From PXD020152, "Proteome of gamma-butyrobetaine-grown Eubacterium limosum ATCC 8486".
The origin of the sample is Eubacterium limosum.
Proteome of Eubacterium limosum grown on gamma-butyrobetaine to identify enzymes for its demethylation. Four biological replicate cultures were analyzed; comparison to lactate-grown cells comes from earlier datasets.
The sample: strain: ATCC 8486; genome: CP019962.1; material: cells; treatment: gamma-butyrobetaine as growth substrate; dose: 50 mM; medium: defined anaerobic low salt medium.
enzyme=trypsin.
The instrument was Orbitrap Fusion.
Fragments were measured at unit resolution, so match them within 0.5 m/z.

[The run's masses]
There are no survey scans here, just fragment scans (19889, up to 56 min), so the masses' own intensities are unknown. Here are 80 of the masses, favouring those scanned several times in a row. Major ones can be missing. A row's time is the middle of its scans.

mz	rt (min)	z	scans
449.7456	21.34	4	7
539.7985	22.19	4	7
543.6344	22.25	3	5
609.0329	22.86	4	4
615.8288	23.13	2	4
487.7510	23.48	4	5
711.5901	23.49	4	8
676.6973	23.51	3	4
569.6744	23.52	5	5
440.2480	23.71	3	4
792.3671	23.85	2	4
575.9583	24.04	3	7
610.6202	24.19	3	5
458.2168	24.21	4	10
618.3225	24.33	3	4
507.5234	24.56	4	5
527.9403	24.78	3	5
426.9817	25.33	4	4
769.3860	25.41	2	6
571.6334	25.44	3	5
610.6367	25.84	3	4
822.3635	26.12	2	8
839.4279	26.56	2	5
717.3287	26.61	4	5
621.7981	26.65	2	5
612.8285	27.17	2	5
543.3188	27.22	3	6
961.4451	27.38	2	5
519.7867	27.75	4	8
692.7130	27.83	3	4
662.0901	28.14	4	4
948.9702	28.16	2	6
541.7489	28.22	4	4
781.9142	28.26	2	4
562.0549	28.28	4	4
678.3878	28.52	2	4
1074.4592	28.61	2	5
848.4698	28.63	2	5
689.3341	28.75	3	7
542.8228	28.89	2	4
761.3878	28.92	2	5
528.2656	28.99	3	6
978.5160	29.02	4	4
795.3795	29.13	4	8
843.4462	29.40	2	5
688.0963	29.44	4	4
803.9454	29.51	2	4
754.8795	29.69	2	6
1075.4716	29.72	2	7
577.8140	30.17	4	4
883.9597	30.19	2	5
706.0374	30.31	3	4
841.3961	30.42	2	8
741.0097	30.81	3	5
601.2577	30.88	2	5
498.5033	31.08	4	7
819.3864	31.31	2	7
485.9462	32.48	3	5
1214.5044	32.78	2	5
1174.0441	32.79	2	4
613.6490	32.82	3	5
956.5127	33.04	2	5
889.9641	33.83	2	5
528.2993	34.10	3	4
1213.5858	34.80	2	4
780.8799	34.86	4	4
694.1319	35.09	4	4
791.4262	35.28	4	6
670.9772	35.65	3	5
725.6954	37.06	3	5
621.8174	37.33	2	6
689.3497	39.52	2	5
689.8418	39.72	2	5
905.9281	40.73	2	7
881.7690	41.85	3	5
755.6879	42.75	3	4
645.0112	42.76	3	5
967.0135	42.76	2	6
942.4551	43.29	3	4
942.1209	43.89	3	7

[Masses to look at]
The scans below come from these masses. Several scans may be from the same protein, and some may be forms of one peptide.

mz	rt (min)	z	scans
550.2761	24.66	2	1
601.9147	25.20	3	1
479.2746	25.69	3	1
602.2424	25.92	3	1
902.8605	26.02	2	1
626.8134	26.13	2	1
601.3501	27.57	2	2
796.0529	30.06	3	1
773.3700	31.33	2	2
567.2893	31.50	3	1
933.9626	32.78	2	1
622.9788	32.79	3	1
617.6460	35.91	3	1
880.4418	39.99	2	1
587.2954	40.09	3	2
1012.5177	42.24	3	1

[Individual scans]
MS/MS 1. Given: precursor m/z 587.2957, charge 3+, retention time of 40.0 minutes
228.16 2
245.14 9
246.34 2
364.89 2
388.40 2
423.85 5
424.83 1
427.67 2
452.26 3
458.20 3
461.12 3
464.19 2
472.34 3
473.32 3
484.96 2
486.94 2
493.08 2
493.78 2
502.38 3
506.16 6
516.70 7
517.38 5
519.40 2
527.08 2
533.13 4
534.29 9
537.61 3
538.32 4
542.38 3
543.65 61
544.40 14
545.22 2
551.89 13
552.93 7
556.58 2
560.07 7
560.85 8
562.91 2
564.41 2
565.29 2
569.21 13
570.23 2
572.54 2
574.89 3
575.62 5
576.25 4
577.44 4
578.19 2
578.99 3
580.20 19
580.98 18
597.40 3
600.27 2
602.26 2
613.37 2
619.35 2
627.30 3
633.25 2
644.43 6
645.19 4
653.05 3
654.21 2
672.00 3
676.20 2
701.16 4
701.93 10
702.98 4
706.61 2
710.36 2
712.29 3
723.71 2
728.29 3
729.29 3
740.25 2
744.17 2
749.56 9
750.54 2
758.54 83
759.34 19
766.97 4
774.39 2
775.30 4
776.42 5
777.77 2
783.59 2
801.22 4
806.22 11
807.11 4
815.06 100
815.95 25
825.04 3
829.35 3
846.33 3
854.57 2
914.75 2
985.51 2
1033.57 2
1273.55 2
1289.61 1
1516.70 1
Ions assigned:
| m/z | ion |
|---|---|
| 815.06 | b14++ |
| 758.54 | b13++ |
| 806.22 | b14-H2O++ |
| 701.93 | b12++ |
| 749.56 | b13-H2O++ |
| 245.14 | y2 |
| 516.70 | b9++ |
| 644.43 | b5 |
| 423.85 | b7++ |
| 775.30 | b6 |
| 728.29 | y6 |
| 458.20 | b4 |
| 627.30 | b5-NH3 |
| 452.26 | b8++ |
| 472.34 | y4 |
| 846.33 | b7 |
| 600.27 | y5 |
ID: NIETWMAGEQQNIIL (99%)
Source protein: Hydroxyacid dehydrogenase (B2M23_02585, A0AAC9W1Y3)

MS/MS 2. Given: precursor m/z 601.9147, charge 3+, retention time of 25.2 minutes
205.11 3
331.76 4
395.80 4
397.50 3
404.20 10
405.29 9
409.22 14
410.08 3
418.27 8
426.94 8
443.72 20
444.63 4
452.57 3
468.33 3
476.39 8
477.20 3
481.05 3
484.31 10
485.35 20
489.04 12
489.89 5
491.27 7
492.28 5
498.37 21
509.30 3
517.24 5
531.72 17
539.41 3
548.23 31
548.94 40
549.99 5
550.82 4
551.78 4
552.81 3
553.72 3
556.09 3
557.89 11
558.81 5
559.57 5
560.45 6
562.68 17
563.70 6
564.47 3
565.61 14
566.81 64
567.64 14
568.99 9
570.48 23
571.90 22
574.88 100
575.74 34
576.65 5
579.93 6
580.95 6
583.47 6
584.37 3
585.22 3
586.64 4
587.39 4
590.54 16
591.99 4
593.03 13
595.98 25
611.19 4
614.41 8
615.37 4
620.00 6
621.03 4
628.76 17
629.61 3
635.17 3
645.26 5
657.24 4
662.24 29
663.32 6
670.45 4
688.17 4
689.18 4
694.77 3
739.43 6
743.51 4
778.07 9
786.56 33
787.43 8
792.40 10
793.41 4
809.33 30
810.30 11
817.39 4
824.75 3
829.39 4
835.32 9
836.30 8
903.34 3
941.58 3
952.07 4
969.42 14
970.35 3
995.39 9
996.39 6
Ions assigned:
| m/z | ion |
|---|---|
| 786.56 | y14++ |
| 548.23 | y6 |
| 809.33 | y8 |
| 662.24 | y7 |
| 595.98 | precursor-H2O+++ |
| 571.90 | b9++ |
| 498.37 | b8++ |
| 485.35 | y9++ |
| 628.76 | b10++ |
| 409.22 | b4-H2O or b7-H2O++ |
| 969.42 | y9 |
| 810.30 | y8 13C |
| 835.32 | b7 |
| 995.39 | b8 |
| 476.39 | y9-H2O++ |
| 418.27 | b7++ |
| 491.27 | y5 |
| 663.32 | y7 13C |
| 996.39 | b8 13C |
| 688.17 | b6 |
| 970.35 | y9 13C |
ID: TMGHC(cam)TFC(cam)FNGGDTAK (99%)
Source protein: PTS glucitol/sorbitol transporter subunit IIA (B2M23_04060, A0A0U2MC79)

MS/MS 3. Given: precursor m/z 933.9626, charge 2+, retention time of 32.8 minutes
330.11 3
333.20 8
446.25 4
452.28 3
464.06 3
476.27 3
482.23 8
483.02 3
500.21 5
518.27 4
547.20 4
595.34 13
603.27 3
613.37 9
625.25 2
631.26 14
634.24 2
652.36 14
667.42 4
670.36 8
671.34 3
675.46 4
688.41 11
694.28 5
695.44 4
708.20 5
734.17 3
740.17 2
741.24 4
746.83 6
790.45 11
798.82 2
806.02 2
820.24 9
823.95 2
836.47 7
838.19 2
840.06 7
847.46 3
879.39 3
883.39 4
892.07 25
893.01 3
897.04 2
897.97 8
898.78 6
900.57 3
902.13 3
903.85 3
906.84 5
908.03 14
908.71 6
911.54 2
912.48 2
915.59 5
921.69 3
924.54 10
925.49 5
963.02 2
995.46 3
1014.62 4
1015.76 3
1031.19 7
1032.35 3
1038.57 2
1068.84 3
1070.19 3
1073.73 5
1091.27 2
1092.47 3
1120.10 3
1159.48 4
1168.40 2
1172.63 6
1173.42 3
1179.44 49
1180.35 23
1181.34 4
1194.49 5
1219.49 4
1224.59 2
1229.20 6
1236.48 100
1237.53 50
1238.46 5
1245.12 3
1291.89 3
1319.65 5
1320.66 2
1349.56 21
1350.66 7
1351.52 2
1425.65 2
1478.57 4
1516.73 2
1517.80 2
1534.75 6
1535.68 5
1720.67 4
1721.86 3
Ions assigned:
| m/z | ion |
|---|---|
| 1236.48 | y11 |
| 1237.53 | y11 13C |
| 1179.44 | y10 |
| 1180.35 | y10 13C |
| 1349.56 | y12 |
| 631.26 | b6 |
| 790.45 | y14++ |
| 688.41 | b7 |
| 924.54 | precursor-H2O++ |
| 613.37 | b6-H2O |
| 333.20 | y3 |
| 670.36 | b7-H2O |
| 1350.66 | y12 13C |
| 836.47 | y7 |
| 1534.75 | b14 |
| 500.21 | b5-H2O |
| 1535.68 | b14 13C |
| 708.20 | y6 |
| 1478.57 | y13 |
| 1219.49 | y11-NH3 |
| 446.25 | y4 |
| 1159.48 | b11 |
| 1720.67 | b16 |
| 518.27 | b5 |
| 1721.86 | b16 13C |
| 671.34 | b7-H2O 13C |
| 603.27 | a6 |
| 1516.73 | b14-H2O |
ID: STVTEIGPM(ox)VQDFIGEK (99%)
Source protein: PTS glucitol/sorbitol transporter subunit IIA (B2M23_04060, A0A0U2MC79)

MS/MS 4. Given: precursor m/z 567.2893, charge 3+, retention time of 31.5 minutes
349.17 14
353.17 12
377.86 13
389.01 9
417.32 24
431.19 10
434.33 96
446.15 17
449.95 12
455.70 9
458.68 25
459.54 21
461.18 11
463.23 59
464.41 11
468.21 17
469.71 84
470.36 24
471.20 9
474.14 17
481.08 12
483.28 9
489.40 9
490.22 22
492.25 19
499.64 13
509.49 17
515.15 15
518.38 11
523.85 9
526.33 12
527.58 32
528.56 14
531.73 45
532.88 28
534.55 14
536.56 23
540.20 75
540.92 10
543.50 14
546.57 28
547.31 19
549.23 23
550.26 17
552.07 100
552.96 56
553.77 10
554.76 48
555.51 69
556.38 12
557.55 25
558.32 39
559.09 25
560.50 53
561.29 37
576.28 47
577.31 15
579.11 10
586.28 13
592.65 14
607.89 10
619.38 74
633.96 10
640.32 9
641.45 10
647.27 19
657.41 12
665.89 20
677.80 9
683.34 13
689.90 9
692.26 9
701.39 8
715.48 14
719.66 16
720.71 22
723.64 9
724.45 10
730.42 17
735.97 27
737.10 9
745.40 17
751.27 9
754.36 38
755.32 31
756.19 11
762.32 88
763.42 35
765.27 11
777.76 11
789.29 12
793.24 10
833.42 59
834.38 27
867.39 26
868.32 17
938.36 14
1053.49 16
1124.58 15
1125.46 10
Ions assigned:
| m/z | ion |
|---|---|
| 434.33 | b9++ |
| 762.32 | y7 |
| 469.71 | b10++ |
| 619.38 | b13++ |
| 463.23 | y4 |
| 833.42 | y8 |
| 576.28 | y5 |
| 754.36 | b8 |
| 763.42 | y7 13C |
| 527.58 | b11++ |
| 834.38 | y8 13C |
| 867.39 | b9 |
| 417.32 | y8++ |
| 647.27 | y6 |
| 468.21 | b5 |
| 868.32 | b9 13C |
| 446.15 | y4-NH3 |
| 509.49 | y10++ |
| 1053.49 | b11 |
| 577.31 | y5 13C |
| 1124.58 | b12 |
| 349.17 | y3 |
| 683.34 | b7 |
| 377.86 | b8++ |
| 353.17 | b4 |
| 464.41 | y4 13C |
| 1125.46 | b12 13C |
ID: GPVVDSQALADALNSDK (99%)
Source protein: Hydroxyacid dehydrogenase (B2M23_02585, A0AAC9W1Y3)

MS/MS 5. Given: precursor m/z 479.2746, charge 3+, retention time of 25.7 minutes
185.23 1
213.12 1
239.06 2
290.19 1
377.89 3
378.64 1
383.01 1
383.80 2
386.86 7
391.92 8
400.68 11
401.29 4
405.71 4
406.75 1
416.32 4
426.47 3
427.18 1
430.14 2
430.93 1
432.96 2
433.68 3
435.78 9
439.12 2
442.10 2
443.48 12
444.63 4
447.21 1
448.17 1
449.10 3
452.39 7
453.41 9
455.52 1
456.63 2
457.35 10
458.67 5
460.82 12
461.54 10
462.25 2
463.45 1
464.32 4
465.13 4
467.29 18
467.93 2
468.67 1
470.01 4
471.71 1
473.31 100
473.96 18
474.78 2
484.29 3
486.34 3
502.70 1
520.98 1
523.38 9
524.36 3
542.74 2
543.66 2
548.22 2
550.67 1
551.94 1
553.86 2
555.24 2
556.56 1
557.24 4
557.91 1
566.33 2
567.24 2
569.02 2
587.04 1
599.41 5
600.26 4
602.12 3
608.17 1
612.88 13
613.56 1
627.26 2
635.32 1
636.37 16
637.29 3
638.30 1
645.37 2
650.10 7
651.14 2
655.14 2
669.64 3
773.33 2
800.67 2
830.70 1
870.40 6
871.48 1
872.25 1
Ions assigned:
| m/z | ion |
|---|---|
| 473.31 | precursor-H2O+++ |
| 636.37 | y6 |
| 400.68 | b7++ |
| 457.35 | b8++ |
| 435.78 | y8++ |
| 523.38 | y5 |
| 452.39 | y4 |
| 650.10 | y12++ |
| 870.40 | y8 |
| 599.41 | y11++ |
| 524.36 | y5 13C |
| 486.34 | y9++ |
| 637.29 | y6 13C |
| 239.06 | b2 |
| 871.48 | y8 13C |
ID: HTIITPHIAFASK (99%)
Source protein: Hydroxyacid dehydrogenase (B2M23_02585, A0AAC9W1Y3)

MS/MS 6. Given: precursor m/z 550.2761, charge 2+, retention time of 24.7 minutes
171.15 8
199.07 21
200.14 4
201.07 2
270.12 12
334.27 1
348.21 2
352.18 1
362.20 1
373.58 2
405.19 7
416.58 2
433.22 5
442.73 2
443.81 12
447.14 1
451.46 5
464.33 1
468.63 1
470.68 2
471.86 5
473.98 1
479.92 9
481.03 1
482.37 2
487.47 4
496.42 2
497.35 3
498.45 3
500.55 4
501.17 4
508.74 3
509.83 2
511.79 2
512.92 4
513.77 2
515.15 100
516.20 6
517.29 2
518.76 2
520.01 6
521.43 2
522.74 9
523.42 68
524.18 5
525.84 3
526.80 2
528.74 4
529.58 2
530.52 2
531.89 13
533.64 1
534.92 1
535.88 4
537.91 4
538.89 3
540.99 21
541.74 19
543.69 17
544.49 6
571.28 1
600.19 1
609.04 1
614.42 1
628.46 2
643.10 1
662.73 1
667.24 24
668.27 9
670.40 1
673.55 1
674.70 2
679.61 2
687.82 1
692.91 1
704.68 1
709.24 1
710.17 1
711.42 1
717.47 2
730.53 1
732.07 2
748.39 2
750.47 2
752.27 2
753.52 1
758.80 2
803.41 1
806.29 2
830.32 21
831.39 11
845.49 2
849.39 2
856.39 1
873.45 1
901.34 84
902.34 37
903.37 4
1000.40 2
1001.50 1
Ions assigned:
| m/z | ion |
|---|---|
| 901.34 | y9 |
| 902.34 | y9 13C |
| 667.24 | y7 |
| 199.07 | b2 |
| 540.99 | precursor-H2O++ |
| 830.32 | y8 |
| 270.12 | b3 |
| 831.39 | y8 13C |
| 668.27 | y7 13C |
| 171.15 | a2 |
| 405.19 | a4 |
| 433.22 | b4 |
ID: VVAYN(deam)GFGSGK (80%)
Source protein: Hydroxyacid dehydrogenase (B2M23_02585, A0AAC9W1Y3), if the peptide is right

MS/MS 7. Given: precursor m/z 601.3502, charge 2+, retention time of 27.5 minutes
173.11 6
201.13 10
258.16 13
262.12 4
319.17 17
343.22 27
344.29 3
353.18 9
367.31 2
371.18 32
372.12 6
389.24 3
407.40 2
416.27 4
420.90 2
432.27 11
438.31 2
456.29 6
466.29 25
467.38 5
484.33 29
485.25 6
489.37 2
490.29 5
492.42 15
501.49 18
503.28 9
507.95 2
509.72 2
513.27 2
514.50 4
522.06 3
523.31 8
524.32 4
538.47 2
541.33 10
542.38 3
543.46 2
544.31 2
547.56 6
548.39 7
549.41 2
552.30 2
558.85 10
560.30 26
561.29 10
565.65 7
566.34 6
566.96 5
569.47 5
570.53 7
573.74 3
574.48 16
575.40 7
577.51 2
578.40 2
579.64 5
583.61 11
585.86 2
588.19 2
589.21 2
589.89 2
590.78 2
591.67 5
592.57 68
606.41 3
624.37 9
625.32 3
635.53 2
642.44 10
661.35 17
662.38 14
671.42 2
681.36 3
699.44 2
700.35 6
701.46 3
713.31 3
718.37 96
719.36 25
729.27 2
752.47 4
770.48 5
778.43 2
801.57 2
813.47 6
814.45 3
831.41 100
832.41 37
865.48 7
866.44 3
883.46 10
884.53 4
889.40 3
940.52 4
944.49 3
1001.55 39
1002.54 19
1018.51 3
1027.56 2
Ions assigned:
| m/z | ion |
|---|---|
| 831.41 | y9 |
| 718.37 | y8 |
| 592.57 | precursor-H2O++ |
| 1001.55 | y11 |
| 832.41 | y9 13C |
| 371.18 | b4 |
| 484.33 | b5 |
| 343.22 | a4 |
| 560.30 | y6 |
| 466.29 | b5-H2O |
| 719.36 | y8 13C |
| 1002.54 | y11 13C |
| 501.49 | y11++ |
| 319.17 | y3 |
| 661.35 | y7 |
| 492.42 | y11-H2O++ |
| 258.16 | b3 |
| 432.27 | y4 |
| 201.13 | b2 |
| 541.33 | b6 |
| 883.46 | b10 |
| 642.44 | b7 |
| 561.29 | y6 13C |
| 624.37 | b7-H2O |
| 503.28 | y5 |
| 353.18 | b4-H2O |
| 523.31 | b6-H2O |
| 865.48 | b10-H2O |
| 813.47 | y9-H2O |
| 700.35 | y8-H2O |
| 372.12 | b4 13C |
| 456.29 | a5 |
| 173.11 | a2 |
| 770.48 | b9 |
| 467.38 | b5-H2O 13C |
| 884.53 | b10 13C |
| 940.52 | b11 |
| 752.47 | b9-H2O |
| 262.12 | y2 |
| 681.36 | b8-H2O |
| 625.32 | b7-H2O 13C |
| 866.44 | b10-H2O 13C |
| 701.46 | y8-H2O 13C |
| 944.49 | y10 |
| 699.44 | b8 |
| 1027.56 | b12 |
ID: TVGIIGTGAIGSR (99%)
Source protein: Hydroxyacid dehydrogenase (B2M23_02585, A0AAC9W1Y3)

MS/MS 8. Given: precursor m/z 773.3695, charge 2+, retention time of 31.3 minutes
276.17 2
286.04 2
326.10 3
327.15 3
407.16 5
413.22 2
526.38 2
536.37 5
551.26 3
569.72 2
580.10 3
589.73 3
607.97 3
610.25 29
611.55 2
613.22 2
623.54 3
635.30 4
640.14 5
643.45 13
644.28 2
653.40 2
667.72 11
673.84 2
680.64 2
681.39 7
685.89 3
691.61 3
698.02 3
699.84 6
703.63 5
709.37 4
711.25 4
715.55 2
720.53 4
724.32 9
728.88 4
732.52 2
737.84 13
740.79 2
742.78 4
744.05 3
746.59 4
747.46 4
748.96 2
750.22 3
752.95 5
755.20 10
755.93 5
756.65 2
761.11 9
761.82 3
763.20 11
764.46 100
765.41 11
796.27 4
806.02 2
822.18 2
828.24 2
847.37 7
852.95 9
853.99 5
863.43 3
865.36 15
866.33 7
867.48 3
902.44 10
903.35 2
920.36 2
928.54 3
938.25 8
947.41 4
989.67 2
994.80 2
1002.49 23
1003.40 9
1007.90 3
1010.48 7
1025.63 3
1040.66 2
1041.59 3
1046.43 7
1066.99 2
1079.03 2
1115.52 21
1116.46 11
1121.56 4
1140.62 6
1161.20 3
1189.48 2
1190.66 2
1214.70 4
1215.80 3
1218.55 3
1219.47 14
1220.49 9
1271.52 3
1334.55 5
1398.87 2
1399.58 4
Ions assigned:
| m/z | ion |
|---|---|
| 764.46 | precursor-H2O++ |
| 1002.49 | y8 |
| 1115.52 | y9 |
| 865.36 | y7 |
| 643.45 | y11++ |
| 1116.46 | y9 13C |
| 1003.40 | y8 13C |
| 681.39 | b6 |
| 866.33 | y7 13C |
| 1010.48 | b9 |
| 847.37 | y7-H2O |
| 407.16 | y3 |
| 536.37 | y4 |
| 1399.58 | b12 |
| 1121.56 | b10-H2O |
| 863.43 | b8-H2O |
| 413.22 | b4-H2O |
| 276.17 | y2 |
ID: EMAVLHSIEEMEK (99%)
Source protein: PTS glucitol/sorbitol transporter subunit IIA (B2M23_04060, A0A0U2MC79)

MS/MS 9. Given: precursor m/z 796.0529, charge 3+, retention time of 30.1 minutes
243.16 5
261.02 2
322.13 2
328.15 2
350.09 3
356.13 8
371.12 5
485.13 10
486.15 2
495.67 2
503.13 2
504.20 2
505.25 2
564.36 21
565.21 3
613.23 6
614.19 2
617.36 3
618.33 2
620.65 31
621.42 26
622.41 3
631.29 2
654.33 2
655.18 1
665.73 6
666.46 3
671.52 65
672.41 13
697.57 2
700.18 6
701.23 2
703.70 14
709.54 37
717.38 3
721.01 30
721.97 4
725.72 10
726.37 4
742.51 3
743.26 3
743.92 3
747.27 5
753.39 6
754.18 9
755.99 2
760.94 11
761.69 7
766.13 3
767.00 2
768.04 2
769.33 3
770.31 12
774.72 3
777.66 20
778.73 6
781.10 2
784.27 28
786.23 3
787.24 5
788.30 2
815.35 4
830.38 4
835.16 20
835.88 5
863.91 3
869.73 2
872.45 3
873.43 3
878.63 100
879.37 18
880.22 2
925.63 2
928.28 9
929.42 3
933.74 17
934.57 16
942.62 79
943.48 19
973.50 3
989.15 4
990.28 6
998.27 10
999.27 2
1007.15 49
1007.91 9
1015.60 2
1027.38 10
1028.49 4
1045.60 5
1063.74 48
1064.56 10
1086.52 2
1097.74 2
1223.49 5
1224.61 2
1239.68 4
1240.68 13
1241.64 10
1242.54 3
Ions assigned:
| m/z | ion |
|---|---|
| 878.63 | y15++ |
| 942.62 | y16++ |
| 671.52 | y11++ |
| 1007.15 | y17++ |
| 1063.74 | y18++ |
| 709.54 | y18+++ |
| 620.65 | y10++ |
| 721.01 | y12++ |
| 564.36 | y9++ |
| 777.66 | y13++ |
| 835.16 | y14++ |
| 1240.68 | y10 |
| 770.31 | b13-NH3++ or b13-H2O++ |
| 485.13 | b4-H2O |
| 1241.64 | y10 13C |
| 1027.38 | b9-H2O |
| 928.28 | b8-H2O |
| 356.13 | b3-H2O |
| 613.23 | b5-H2O |
| 1045.60 | b9 |
| 830.38 | y7 |
| 815.35 | b7-H2O |
| 631.29 | b5 |
| 614.19 | b5-H2O 13C |
| 486.15 | b4-H2O 13C |
ID: EMLEQSDIVTLHC(cam)PLTEQSR (99%)
Source protein: Hydroxyacid dehydrogenase (B2M23_02585, A0AAC9W1Y3)

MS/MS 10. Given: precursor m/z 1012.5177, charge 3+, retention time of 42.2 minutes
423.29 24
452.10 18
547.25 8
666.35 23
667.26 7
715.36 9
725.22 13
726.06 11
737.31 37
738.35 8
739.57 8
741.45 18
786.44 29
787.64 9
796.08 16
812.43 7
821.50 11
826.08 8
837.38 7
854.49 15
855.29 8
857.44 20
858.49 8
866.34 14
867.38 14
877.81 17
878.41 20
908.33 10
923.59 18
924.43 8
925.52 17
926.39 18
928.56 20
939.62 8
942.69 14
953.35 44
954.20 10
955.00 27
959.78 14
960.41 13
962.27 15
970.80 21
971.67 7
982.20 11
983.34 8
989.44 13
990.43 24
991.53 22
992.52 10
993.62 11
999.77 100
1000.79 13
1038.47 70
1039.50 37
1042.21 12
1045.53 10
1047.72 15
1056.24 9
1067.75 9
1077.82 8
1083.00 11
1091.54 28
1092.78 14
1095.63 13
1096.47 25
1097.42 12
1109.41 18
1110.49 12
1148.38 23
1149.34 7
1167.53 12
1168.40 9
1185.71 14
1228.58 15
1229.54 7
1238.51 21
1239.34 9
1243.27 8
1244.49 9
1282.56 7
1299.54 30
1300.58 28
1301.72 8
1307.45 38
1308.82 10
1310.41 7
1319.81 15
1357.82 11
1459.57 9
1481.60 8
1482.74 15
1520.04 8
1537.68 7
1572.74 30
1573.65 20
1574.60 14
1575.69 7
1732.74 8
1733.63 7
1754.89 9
Ions assigned:
| m/z | ion |
|---|---|
| 999.77 | y19++ |
| 1038.47 | b10 |
| 953.35 | y8 |
| 1307.45 | b26++ |
| 1039.50 | b10 13C |
| 737.31 | y6 |
| 1091.54 | y21++ or y10-H2O |
| 423.29 | y3 |
| 666.35 | y5 |
| 1148.38 | y22++ |
| 878.41 | y16++ or b17++ |
| 928.56 | b18++ |
| 741.45 | b7 |
| 1109.41 | y10 |
| 925.52 | b9 |
| 854.49 | b8 |
| 942.69 | y17++ |
| 1185.71 | b24++ |
| 866.34 | y7 |
| 1095.63 | b11 |
| 1110.49 | y10 13C |
| 1042.21 | b21++ |
| 1357.82 | b27++ |
| 954.20 | y8 13C |
| 1056.24 | y20++ |
| 1754.89 | b17 |
| 855.29 | b8 13C |
| 738.35 | y6 13C |
| 667.26 | y5 13C |
| 837.38 | b8-NH3 |
ID: DIAVNDIIAIGGQEFVVTAVGSEANETFR (99%)
Source protein: PTS glucitol/sorbitol transporter subunit IIA (B2M23_04060, A0A0U2MC79)

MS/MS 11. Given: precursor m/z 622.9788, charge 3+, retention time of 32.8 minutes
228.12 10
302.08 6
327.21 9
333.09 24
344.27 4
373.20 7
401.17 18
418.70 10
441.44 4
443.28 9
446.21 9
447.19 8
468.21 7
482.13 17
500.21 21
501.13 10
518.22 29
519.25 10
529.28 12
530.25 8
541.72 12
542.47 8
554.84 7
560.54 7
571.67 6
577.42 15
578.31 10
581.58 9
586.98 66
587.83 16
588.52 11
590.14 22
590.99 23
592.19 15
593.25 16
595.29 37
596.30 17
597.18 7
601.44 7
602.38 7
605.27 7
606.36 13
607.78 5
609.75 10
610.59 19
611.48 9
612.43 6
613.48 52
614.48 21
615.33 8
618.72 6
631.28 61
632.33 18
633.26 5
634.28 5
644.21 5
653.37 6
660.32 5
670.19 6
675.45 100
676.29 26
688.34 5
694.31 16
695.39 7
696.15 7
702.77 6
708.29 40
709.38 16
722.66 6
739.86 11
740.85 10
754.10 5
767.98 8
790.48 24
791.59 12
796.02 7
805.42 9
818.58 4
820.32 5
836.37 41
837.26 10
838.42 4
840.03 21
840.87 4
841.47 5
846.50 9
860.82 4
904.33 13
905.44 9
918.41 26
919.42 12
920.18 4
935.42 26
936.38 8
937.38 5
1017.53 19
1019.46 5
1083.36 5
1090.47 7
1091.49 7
Same neutral mass as scan 3, in a different charge state and at about the same time. Shared peaks include scan 3's b5, b6, b7, y3, y4, y6, y7 and y14++.
Ions assigned:
| m/z | ion |
|---|---|
| 675.45 | y12++ |
| 631.28 | b6 |
| 836.37 | y7 |
| 708.29 | y6 |
| 518.22 | b5 |
| 935.42 | y8 |
| 918.41 | y8-NH3 |
| 333.09 | y3 |
| 790.48 | y14++ |
| 500.21 | b5-H2O |
| 840.03 | y15++ |
| 632.33 | b6 13C |
| 709.38 | y6 13C |
| 593.25 | y5 |
| 919.42 | y8-NH3 13C |
| 541.72 | y9++ |
| 739.86 | y13++ |
| 837.26 | y7 13C |
| 519.25 | b5 13C |
| 418.70 | y7++ |
| 446.21 | y4 |
| 936.38 | y8 13C |
| 767.98 | b14++ |
| 468.21 | y8++ |
| 618.72 | y11++ |
| 660.32 | a7 |
| 688.34 | b7 |
| 860.82 | b16++ |
ID: STVTEIGPM(ox)VQDFIGEK (99%)
Source protein: PTS glucitol/sorbitol transporter subunit IIA (B2M23_04060, A0A0U2MC79)

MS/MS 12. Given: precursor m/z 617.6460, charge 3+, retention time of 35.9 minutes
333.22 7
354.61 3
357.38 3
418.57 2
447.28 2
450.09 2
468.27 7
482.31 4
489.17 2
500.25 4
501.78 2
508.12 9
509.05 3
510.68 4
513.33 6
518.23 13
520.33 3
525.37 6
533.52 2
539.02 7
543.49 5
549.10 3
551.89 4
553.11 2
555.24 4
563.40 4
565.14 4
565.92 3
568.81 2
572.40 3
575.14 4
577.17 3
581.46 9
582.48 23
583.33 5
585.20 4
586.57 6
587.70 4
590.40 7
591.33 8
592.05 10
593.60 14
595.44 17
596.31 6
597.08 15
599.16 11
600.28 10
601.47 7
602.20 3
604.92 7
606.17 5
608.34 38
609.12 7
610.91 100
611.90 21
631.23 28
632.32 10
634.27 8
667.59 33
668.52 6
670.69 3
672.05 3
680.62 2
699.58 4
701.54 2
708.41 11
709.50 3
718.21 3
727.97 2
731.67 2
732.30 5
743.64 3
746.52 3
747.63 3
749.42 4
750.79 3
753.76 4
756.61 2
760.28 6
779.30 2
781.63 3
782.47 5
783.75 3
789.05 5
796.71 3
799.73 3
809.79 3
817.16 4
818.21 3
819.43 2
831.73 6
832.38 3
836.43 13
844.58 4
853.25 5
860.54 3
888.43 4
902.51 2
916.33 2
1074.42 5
Relative to scan 3, this peptide measures about 15.99 Da lighter. The peaks in common include that scan's b5, b6, y3, y6 and y7.
Ions assigned:
| m/z | ion |
|---|---|
| 610.91 | y11++ |
| 667.59 | y12++ |
| 631.23 | b6 |
| 582.48 | y10++ |
| 518.23 | b5 |
| 836.43 | y7 |
| 708.41 | y6 |
| 632.32 | b6 13C |
| 508.12 | b10++ |
| 333.22 | y3 |
| 709.50 | y6 13C |
ID: STVTEIGPMVQDFIGEK (99%)
Source protein: PTS glucitol/sorbitol transporter subunit IIA (B2M23_04060, A0A0U2MC79)

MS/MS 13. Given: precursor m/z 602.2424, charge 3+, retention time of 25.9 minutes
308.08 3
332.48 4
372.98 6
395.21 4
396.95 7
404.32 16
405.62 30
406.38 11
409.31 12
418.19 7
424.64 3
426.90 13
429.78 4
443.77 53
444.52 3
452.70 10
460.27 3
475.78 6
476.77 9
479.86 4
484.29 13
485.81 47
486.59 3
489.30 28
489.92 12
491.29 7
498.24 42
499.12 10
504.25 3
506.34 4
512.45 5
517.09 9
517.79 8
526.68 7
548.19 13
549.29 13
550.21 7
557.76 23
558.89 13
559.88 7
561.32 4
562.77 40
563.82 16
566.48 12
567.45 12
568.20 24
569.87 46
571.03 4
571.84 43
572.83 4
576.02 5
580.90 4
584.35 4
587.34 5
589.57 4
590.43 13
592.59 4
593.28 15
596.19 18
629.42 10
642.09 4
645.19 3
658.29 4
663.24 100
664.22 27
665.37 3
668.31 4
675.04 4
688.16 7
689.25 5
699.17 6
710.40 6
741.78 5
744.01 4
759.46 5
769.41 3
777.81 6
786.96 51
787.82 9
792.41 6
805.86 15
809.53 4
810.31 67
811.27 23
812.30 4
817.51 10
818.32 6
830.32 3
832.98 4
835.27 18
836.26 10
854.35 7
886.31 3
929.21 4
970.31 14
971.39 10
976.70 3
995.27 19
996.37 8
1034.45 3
Compared with scan 2, the neutral mass is about 0.98 Da heavier. Shared peaks include scan 2's b6, b7, b8, b8++, b9++, y6, y9++ and y14++.
Ions assigned:
| m/z | ion |
|---|---|
| 663.24 | y7 |
| 810.31 | y8 |
| 786.96 | y14++ |
| 485.81 | y9++ |
| 571.84 | b9++ |
| 498.24 | b8++ |
| 562.77 | b9-H2O++ or y15-H2O+++ |
| 405.62 | y8++ |
| 489.30 | b8-H2O++ |
| 664.22 | y7 13C |
| 811.27 | y8 13C |
| 995.27 | b8 |
| 835.27 | b7 |
| 596.19 | precursor-H2O+++ |
| 970.31 | y9 |
| 548.19 | y6 |
| 629.42 | b10++ |
| 971.39 | y9 13C |
| 836.26 | b7 13C |
| 476.77 | y9-H2O++ |
| 996.37 | b8 13C |
| 688.16 | b6 |
| 645.19 | y7-H2O |
ID: TMGHC(cam)TFC(cam)FN(deam)GGDTAK (98%)
Source protein: PTS glucitol/sorbitol transporter subunit IIA (B2M23_04060, A0A0U2MC79)

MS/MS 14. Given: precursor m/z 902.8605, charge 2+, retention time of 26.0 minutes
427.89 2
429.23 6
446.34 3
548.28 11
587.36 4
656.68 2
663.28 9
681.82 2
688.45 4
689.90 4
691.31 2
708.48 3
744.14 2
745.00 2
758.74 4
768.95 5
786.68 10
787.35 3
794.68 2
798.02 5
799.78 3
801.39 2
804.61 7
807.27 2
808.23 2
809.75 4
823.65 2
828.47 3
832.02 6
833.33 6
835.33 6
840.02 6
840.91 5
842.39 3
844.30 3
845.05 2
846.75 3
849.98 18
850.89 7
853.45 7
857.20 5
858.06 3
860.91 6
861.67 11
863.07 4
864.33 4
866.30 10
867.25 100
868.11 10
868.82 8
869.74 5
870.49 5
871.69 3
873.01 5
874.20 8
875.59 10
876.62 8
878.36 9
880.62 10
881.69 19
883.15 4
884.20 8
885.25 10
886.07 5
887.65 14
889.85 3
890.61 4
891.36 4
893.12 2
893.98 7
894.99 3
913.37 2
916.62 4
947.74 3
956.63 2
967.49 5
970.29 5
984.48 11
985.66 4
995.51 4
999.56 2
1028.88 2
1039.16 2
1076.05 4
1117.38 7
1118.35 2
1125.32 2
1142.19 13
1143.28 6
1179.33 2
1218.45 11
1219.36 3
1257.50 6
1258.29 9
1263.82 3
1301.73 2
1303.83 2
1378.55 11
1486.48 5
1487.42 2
The same neutral mass as scan 13, at another charge and at about the same time. The peaks in common include scan 13's b7, y6, y7, y9 and y14++.
Ions assigned:
| m/z | ion |
|---|---|
| 1378.55 | y12 |
| 1218.45 | y11 |
| 548.28 | y6 |
| 786.68 | y14++ |
| 663.28 | y7 |
| 1117.38 | y10 |
| 1257.50 | b10 |
| 835.33 | b7 |
| 970.29 | y9 |
| 1486.48 | b13 |
| 1219.36 | y11 13C |
| 1487.42 | b13 13C |
| 807.27 | a7 |
| 1118.35 | y10 13C |
ID: TMGHC(cam)TFC(cam)FN(deam)GGDTAK (98%)
Source protein: PTS glucitol/sorbitol transporter subunit IIA (B2M23_04060, A0A0U2MC79)

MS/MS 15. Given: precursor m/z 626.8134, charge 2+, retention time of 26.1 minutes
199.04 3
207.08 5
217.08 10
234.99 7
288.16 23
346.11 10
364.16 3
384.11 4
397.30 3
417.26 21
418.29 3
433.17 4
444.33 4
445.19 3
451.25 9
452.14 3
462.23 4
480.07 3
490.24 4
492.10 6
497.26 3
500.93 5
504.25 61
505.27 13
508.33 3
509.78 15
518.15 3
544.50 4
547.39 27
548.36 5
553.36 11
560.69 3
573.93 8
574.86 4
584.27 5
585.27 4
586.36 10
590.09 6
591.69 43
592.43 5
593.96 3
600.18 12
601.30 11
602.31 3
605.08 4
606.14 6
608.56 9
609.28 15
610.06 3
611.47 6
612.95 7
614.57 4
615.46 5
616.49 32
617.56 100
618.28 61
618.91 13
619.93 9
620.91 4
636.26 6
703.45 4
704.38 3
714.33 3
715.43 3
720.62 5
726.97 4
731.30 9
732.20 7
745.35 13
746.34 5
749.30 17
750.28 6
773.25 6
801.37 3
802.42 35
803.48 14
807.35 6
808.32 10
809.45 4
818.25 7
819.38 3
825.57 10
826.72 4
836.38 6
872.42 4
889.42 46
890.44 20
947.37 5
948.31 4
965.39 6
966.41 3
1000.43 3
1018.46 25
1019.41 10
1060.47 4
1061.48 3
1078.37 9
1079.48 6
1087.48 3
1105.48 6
Ions assigned:
| m/z | ion |
|---|---|
| 617.56 | precursor-H2O++ |
| 504.25 | y4 |
| 889.42 | y8 |
| 802.42 | y7 |
| 1018.46 | y9 |
| 288.16 | y2 |
| 417.26 | y3 |
| 890.44 | y8 13C |
| 749.30 | b7 |
| 509.78 | y9++ |
| 803.48 | y7 13C |
| 745.35 | y6 |
| 505.27 | y4 13C |
| 553.36 | y10++ |
| 808.32 | a8 |
| 217.08 | b2-H2O |
| 1019.41 | y9 13C |
| 346.11 | b3-H2O |
| 731.30 | b7-H2O |
| 451.25 | b4 |
| 1078.37 | b10 |
| 234.99 | b2 |
| 818.25 | b8-H2O |
| 750.28 | b7 13C |
| 836.38 | b8 |
| 965.39 | b9 |
| 636.26 | b6 |
| 1079.48 | b10 13C |
| 1105.48 | y10 |
| 746.34 | y6 13C |
| 207.08 | a2 |
| 947.37 | b9-H2O |
| 1060.47 | b10-H2O |
| 433.17 | b4-H2O |
| 490.24 | b5-H2O |
| 872.42 | y8-NH3 |
| 966.41 | b9 13C |
| 1087.48 | y10-H2O |
| 418.29 | y3 13C |
| 1000.43 | y9-H2O |
| 452.14 | b4 13C |
ID: FSESGQLSEIR (99%)
Source protein: Helix-turn-helix domain containing protein (B2M23_20245, A0AAC9W5E8)

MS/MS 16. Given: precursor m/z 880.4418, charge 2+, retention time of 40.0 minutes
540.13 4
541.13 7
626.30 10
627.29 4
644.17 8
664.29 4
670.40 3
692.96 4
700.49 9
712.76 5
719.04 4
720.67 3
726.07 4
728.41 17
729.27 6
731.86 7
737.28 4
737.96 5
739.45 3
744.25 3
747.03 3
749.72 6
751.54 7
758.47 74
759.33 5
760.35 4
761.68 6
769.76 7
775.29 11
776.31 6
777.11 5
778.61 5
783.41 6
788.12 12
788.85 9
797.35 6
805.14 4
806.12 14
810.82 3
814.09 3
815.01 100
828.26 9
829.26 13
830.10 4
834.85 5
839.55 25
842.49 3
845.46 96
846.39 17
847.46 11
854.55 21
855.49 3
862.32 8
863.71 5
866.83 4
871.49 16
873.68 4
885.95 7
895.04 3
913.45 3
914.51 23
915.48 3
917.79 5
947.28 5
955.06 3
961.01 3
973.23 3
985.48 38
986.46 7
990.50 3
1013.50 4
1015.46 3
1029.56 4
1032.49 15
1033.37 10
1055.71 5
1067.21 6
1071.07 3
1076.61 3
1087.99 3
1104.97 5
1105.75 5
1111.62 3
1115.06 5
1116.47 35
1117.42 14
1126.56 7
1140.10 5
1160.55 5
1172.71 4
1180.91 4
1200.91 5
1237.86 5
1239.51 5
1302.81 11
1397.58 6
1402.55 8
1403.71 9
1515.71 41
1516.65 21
The same neutral mass as scan 1, at another charge and at about the same time. Shared peaks include that scan's b5, b6, b7 and y6.
Ions assigned:
| m/z | ion |
|---|---|
| 1515.71 | b13 |
| 985.48 | y9 |
| 1116.47 | y10 |
| 839.55 | y7-H2O |
| 914.51 | y8 |
| 1516.65 | b13 13C |
| 728.41 | y6 |
| 846.39 | b7 |
| 871.49 | precursor-H2O++ |
| 1032.49 | b9 |
| 1117.42 | y10 13C |
| 847.46 | b7 13C |
| 1302.81 | y11 |
| 775.29 | b6 |
| 626.30 | b5-H2O |
| 1033.37 | b9 13C |
| 1403.71 | y12 |
| 644.17 | b5 |
| 1402.55 | b12 |
| 986.46 | y9 13C |
| 729.27 | y6 13C |
| 776.31 | b6 13C |
| 1160.55 | b10 |
| 915.48 | y8 13C |
| 1015.46 | b9-NH3 |
ID: NIETWMAGEQQNIIL (99%)
Source protein: Hydroxyacid dehydrogenase (B2M23_02585, A0AAC9W1Y3)

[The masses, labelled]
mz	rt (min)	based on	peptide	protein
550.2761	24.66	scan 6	VVAYN(deam)GFGSGK (uncertain)	Hydroxyacid dehydrogenase (A0AAC9W1Y3), if the peptide is right
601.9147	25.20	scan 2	TMGHC(cam)TFC(cam)FNGGDTAK	PTS glucitol/sorbitol transporter subunit IIA (A0A0U2MC79)
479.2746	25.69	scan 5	HTIITPHIAFASK	Hydroxyacid dehydrogenase (A0AAC9W1Y3)
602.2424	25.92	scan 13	TMGHC(cam)TFC(cam)FN(deam)GGDTAK	PTS glucitol/sorbitol transporter subunit IIA (A0A0U2MC79)
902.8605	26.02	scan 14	TMGHC(cam)TFC(cam)FN(deam)GGDTAK	PTS glucitol/sorbitol transporter subunit IIA (A0A0U2MC79)
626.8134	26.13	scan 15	FSESGQLSEIR	Helix-turn-helix domain containing protein (A0AAC9W5E8)
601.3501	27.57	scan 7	TVGIIGTGAIGSR	Hydroxyacid dehydrogenase (A0AAC9W1Y3)
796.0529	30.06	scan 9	EMLEQSDIVTLHC(cam)PLTEQSR	Hydroxyacid dehydrogenase (A0AAC9W1Y3)
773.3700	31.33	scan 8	EMAVLHSIEEMEK	PTS glucitol/sorbitol transporter subunit IIA (A0A0U2MC79)
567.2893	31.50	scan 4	GPVVDSQALADALNSDK	Hydroxyacid dehydrogenase (A0AAC9W1Y3)
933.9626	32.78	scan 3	STVTEIGPM(ox)VQDFIGEK	PTS glucitol/sorbitol transporter subunit IIA (A0A0U2MC79)
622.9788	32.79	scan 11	STVTEIGPM(ox)VQDFIGEK	PTS glucitol/sorbitol transporter subunit IIA (A0A0U2MC79)
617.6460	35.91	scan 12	STVTEIGPMVQDFIGEK	PTS glucitol/sorbitol transporter subunit IIA (A0A0U2MC79)
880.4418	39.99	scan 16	NIETWMAGEQQNIIL	Hydroxyacid dehydrogenase (A0AAC9W1Y3)
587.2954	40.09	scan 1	NIETWMAGEQQNIIL	Hydroxyacid dehydrogenase (A0AAC9W1Y3)
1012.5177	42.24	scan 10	DIAVNDIIAIGGQEFVVTAVGSEANETFR	PTS glucitol/sorbitol transporter subunit IIA (A0A0U2MC79)

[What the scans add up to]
- Scans 1, 4, 5, 7, 9 and 16: 5 peptides of Hydroxyacid dehydrogenase (B2M23_02585, A0AAC9W1Y3). These scans cover residues 146-158, 193-212, 235-251, 277-289 and 302-316 of its 316 residues. Scan 6 may belong here too.
- Scans 2, 3, 8, 10, 11, 12, 13 and 14: 4 peptides of PTS glucitol/sorbitol transporter subunit IIA (B2M23_04060, A0A0U2MC79). These scans cover residues 5-21 and 36-93 of its 119 residues.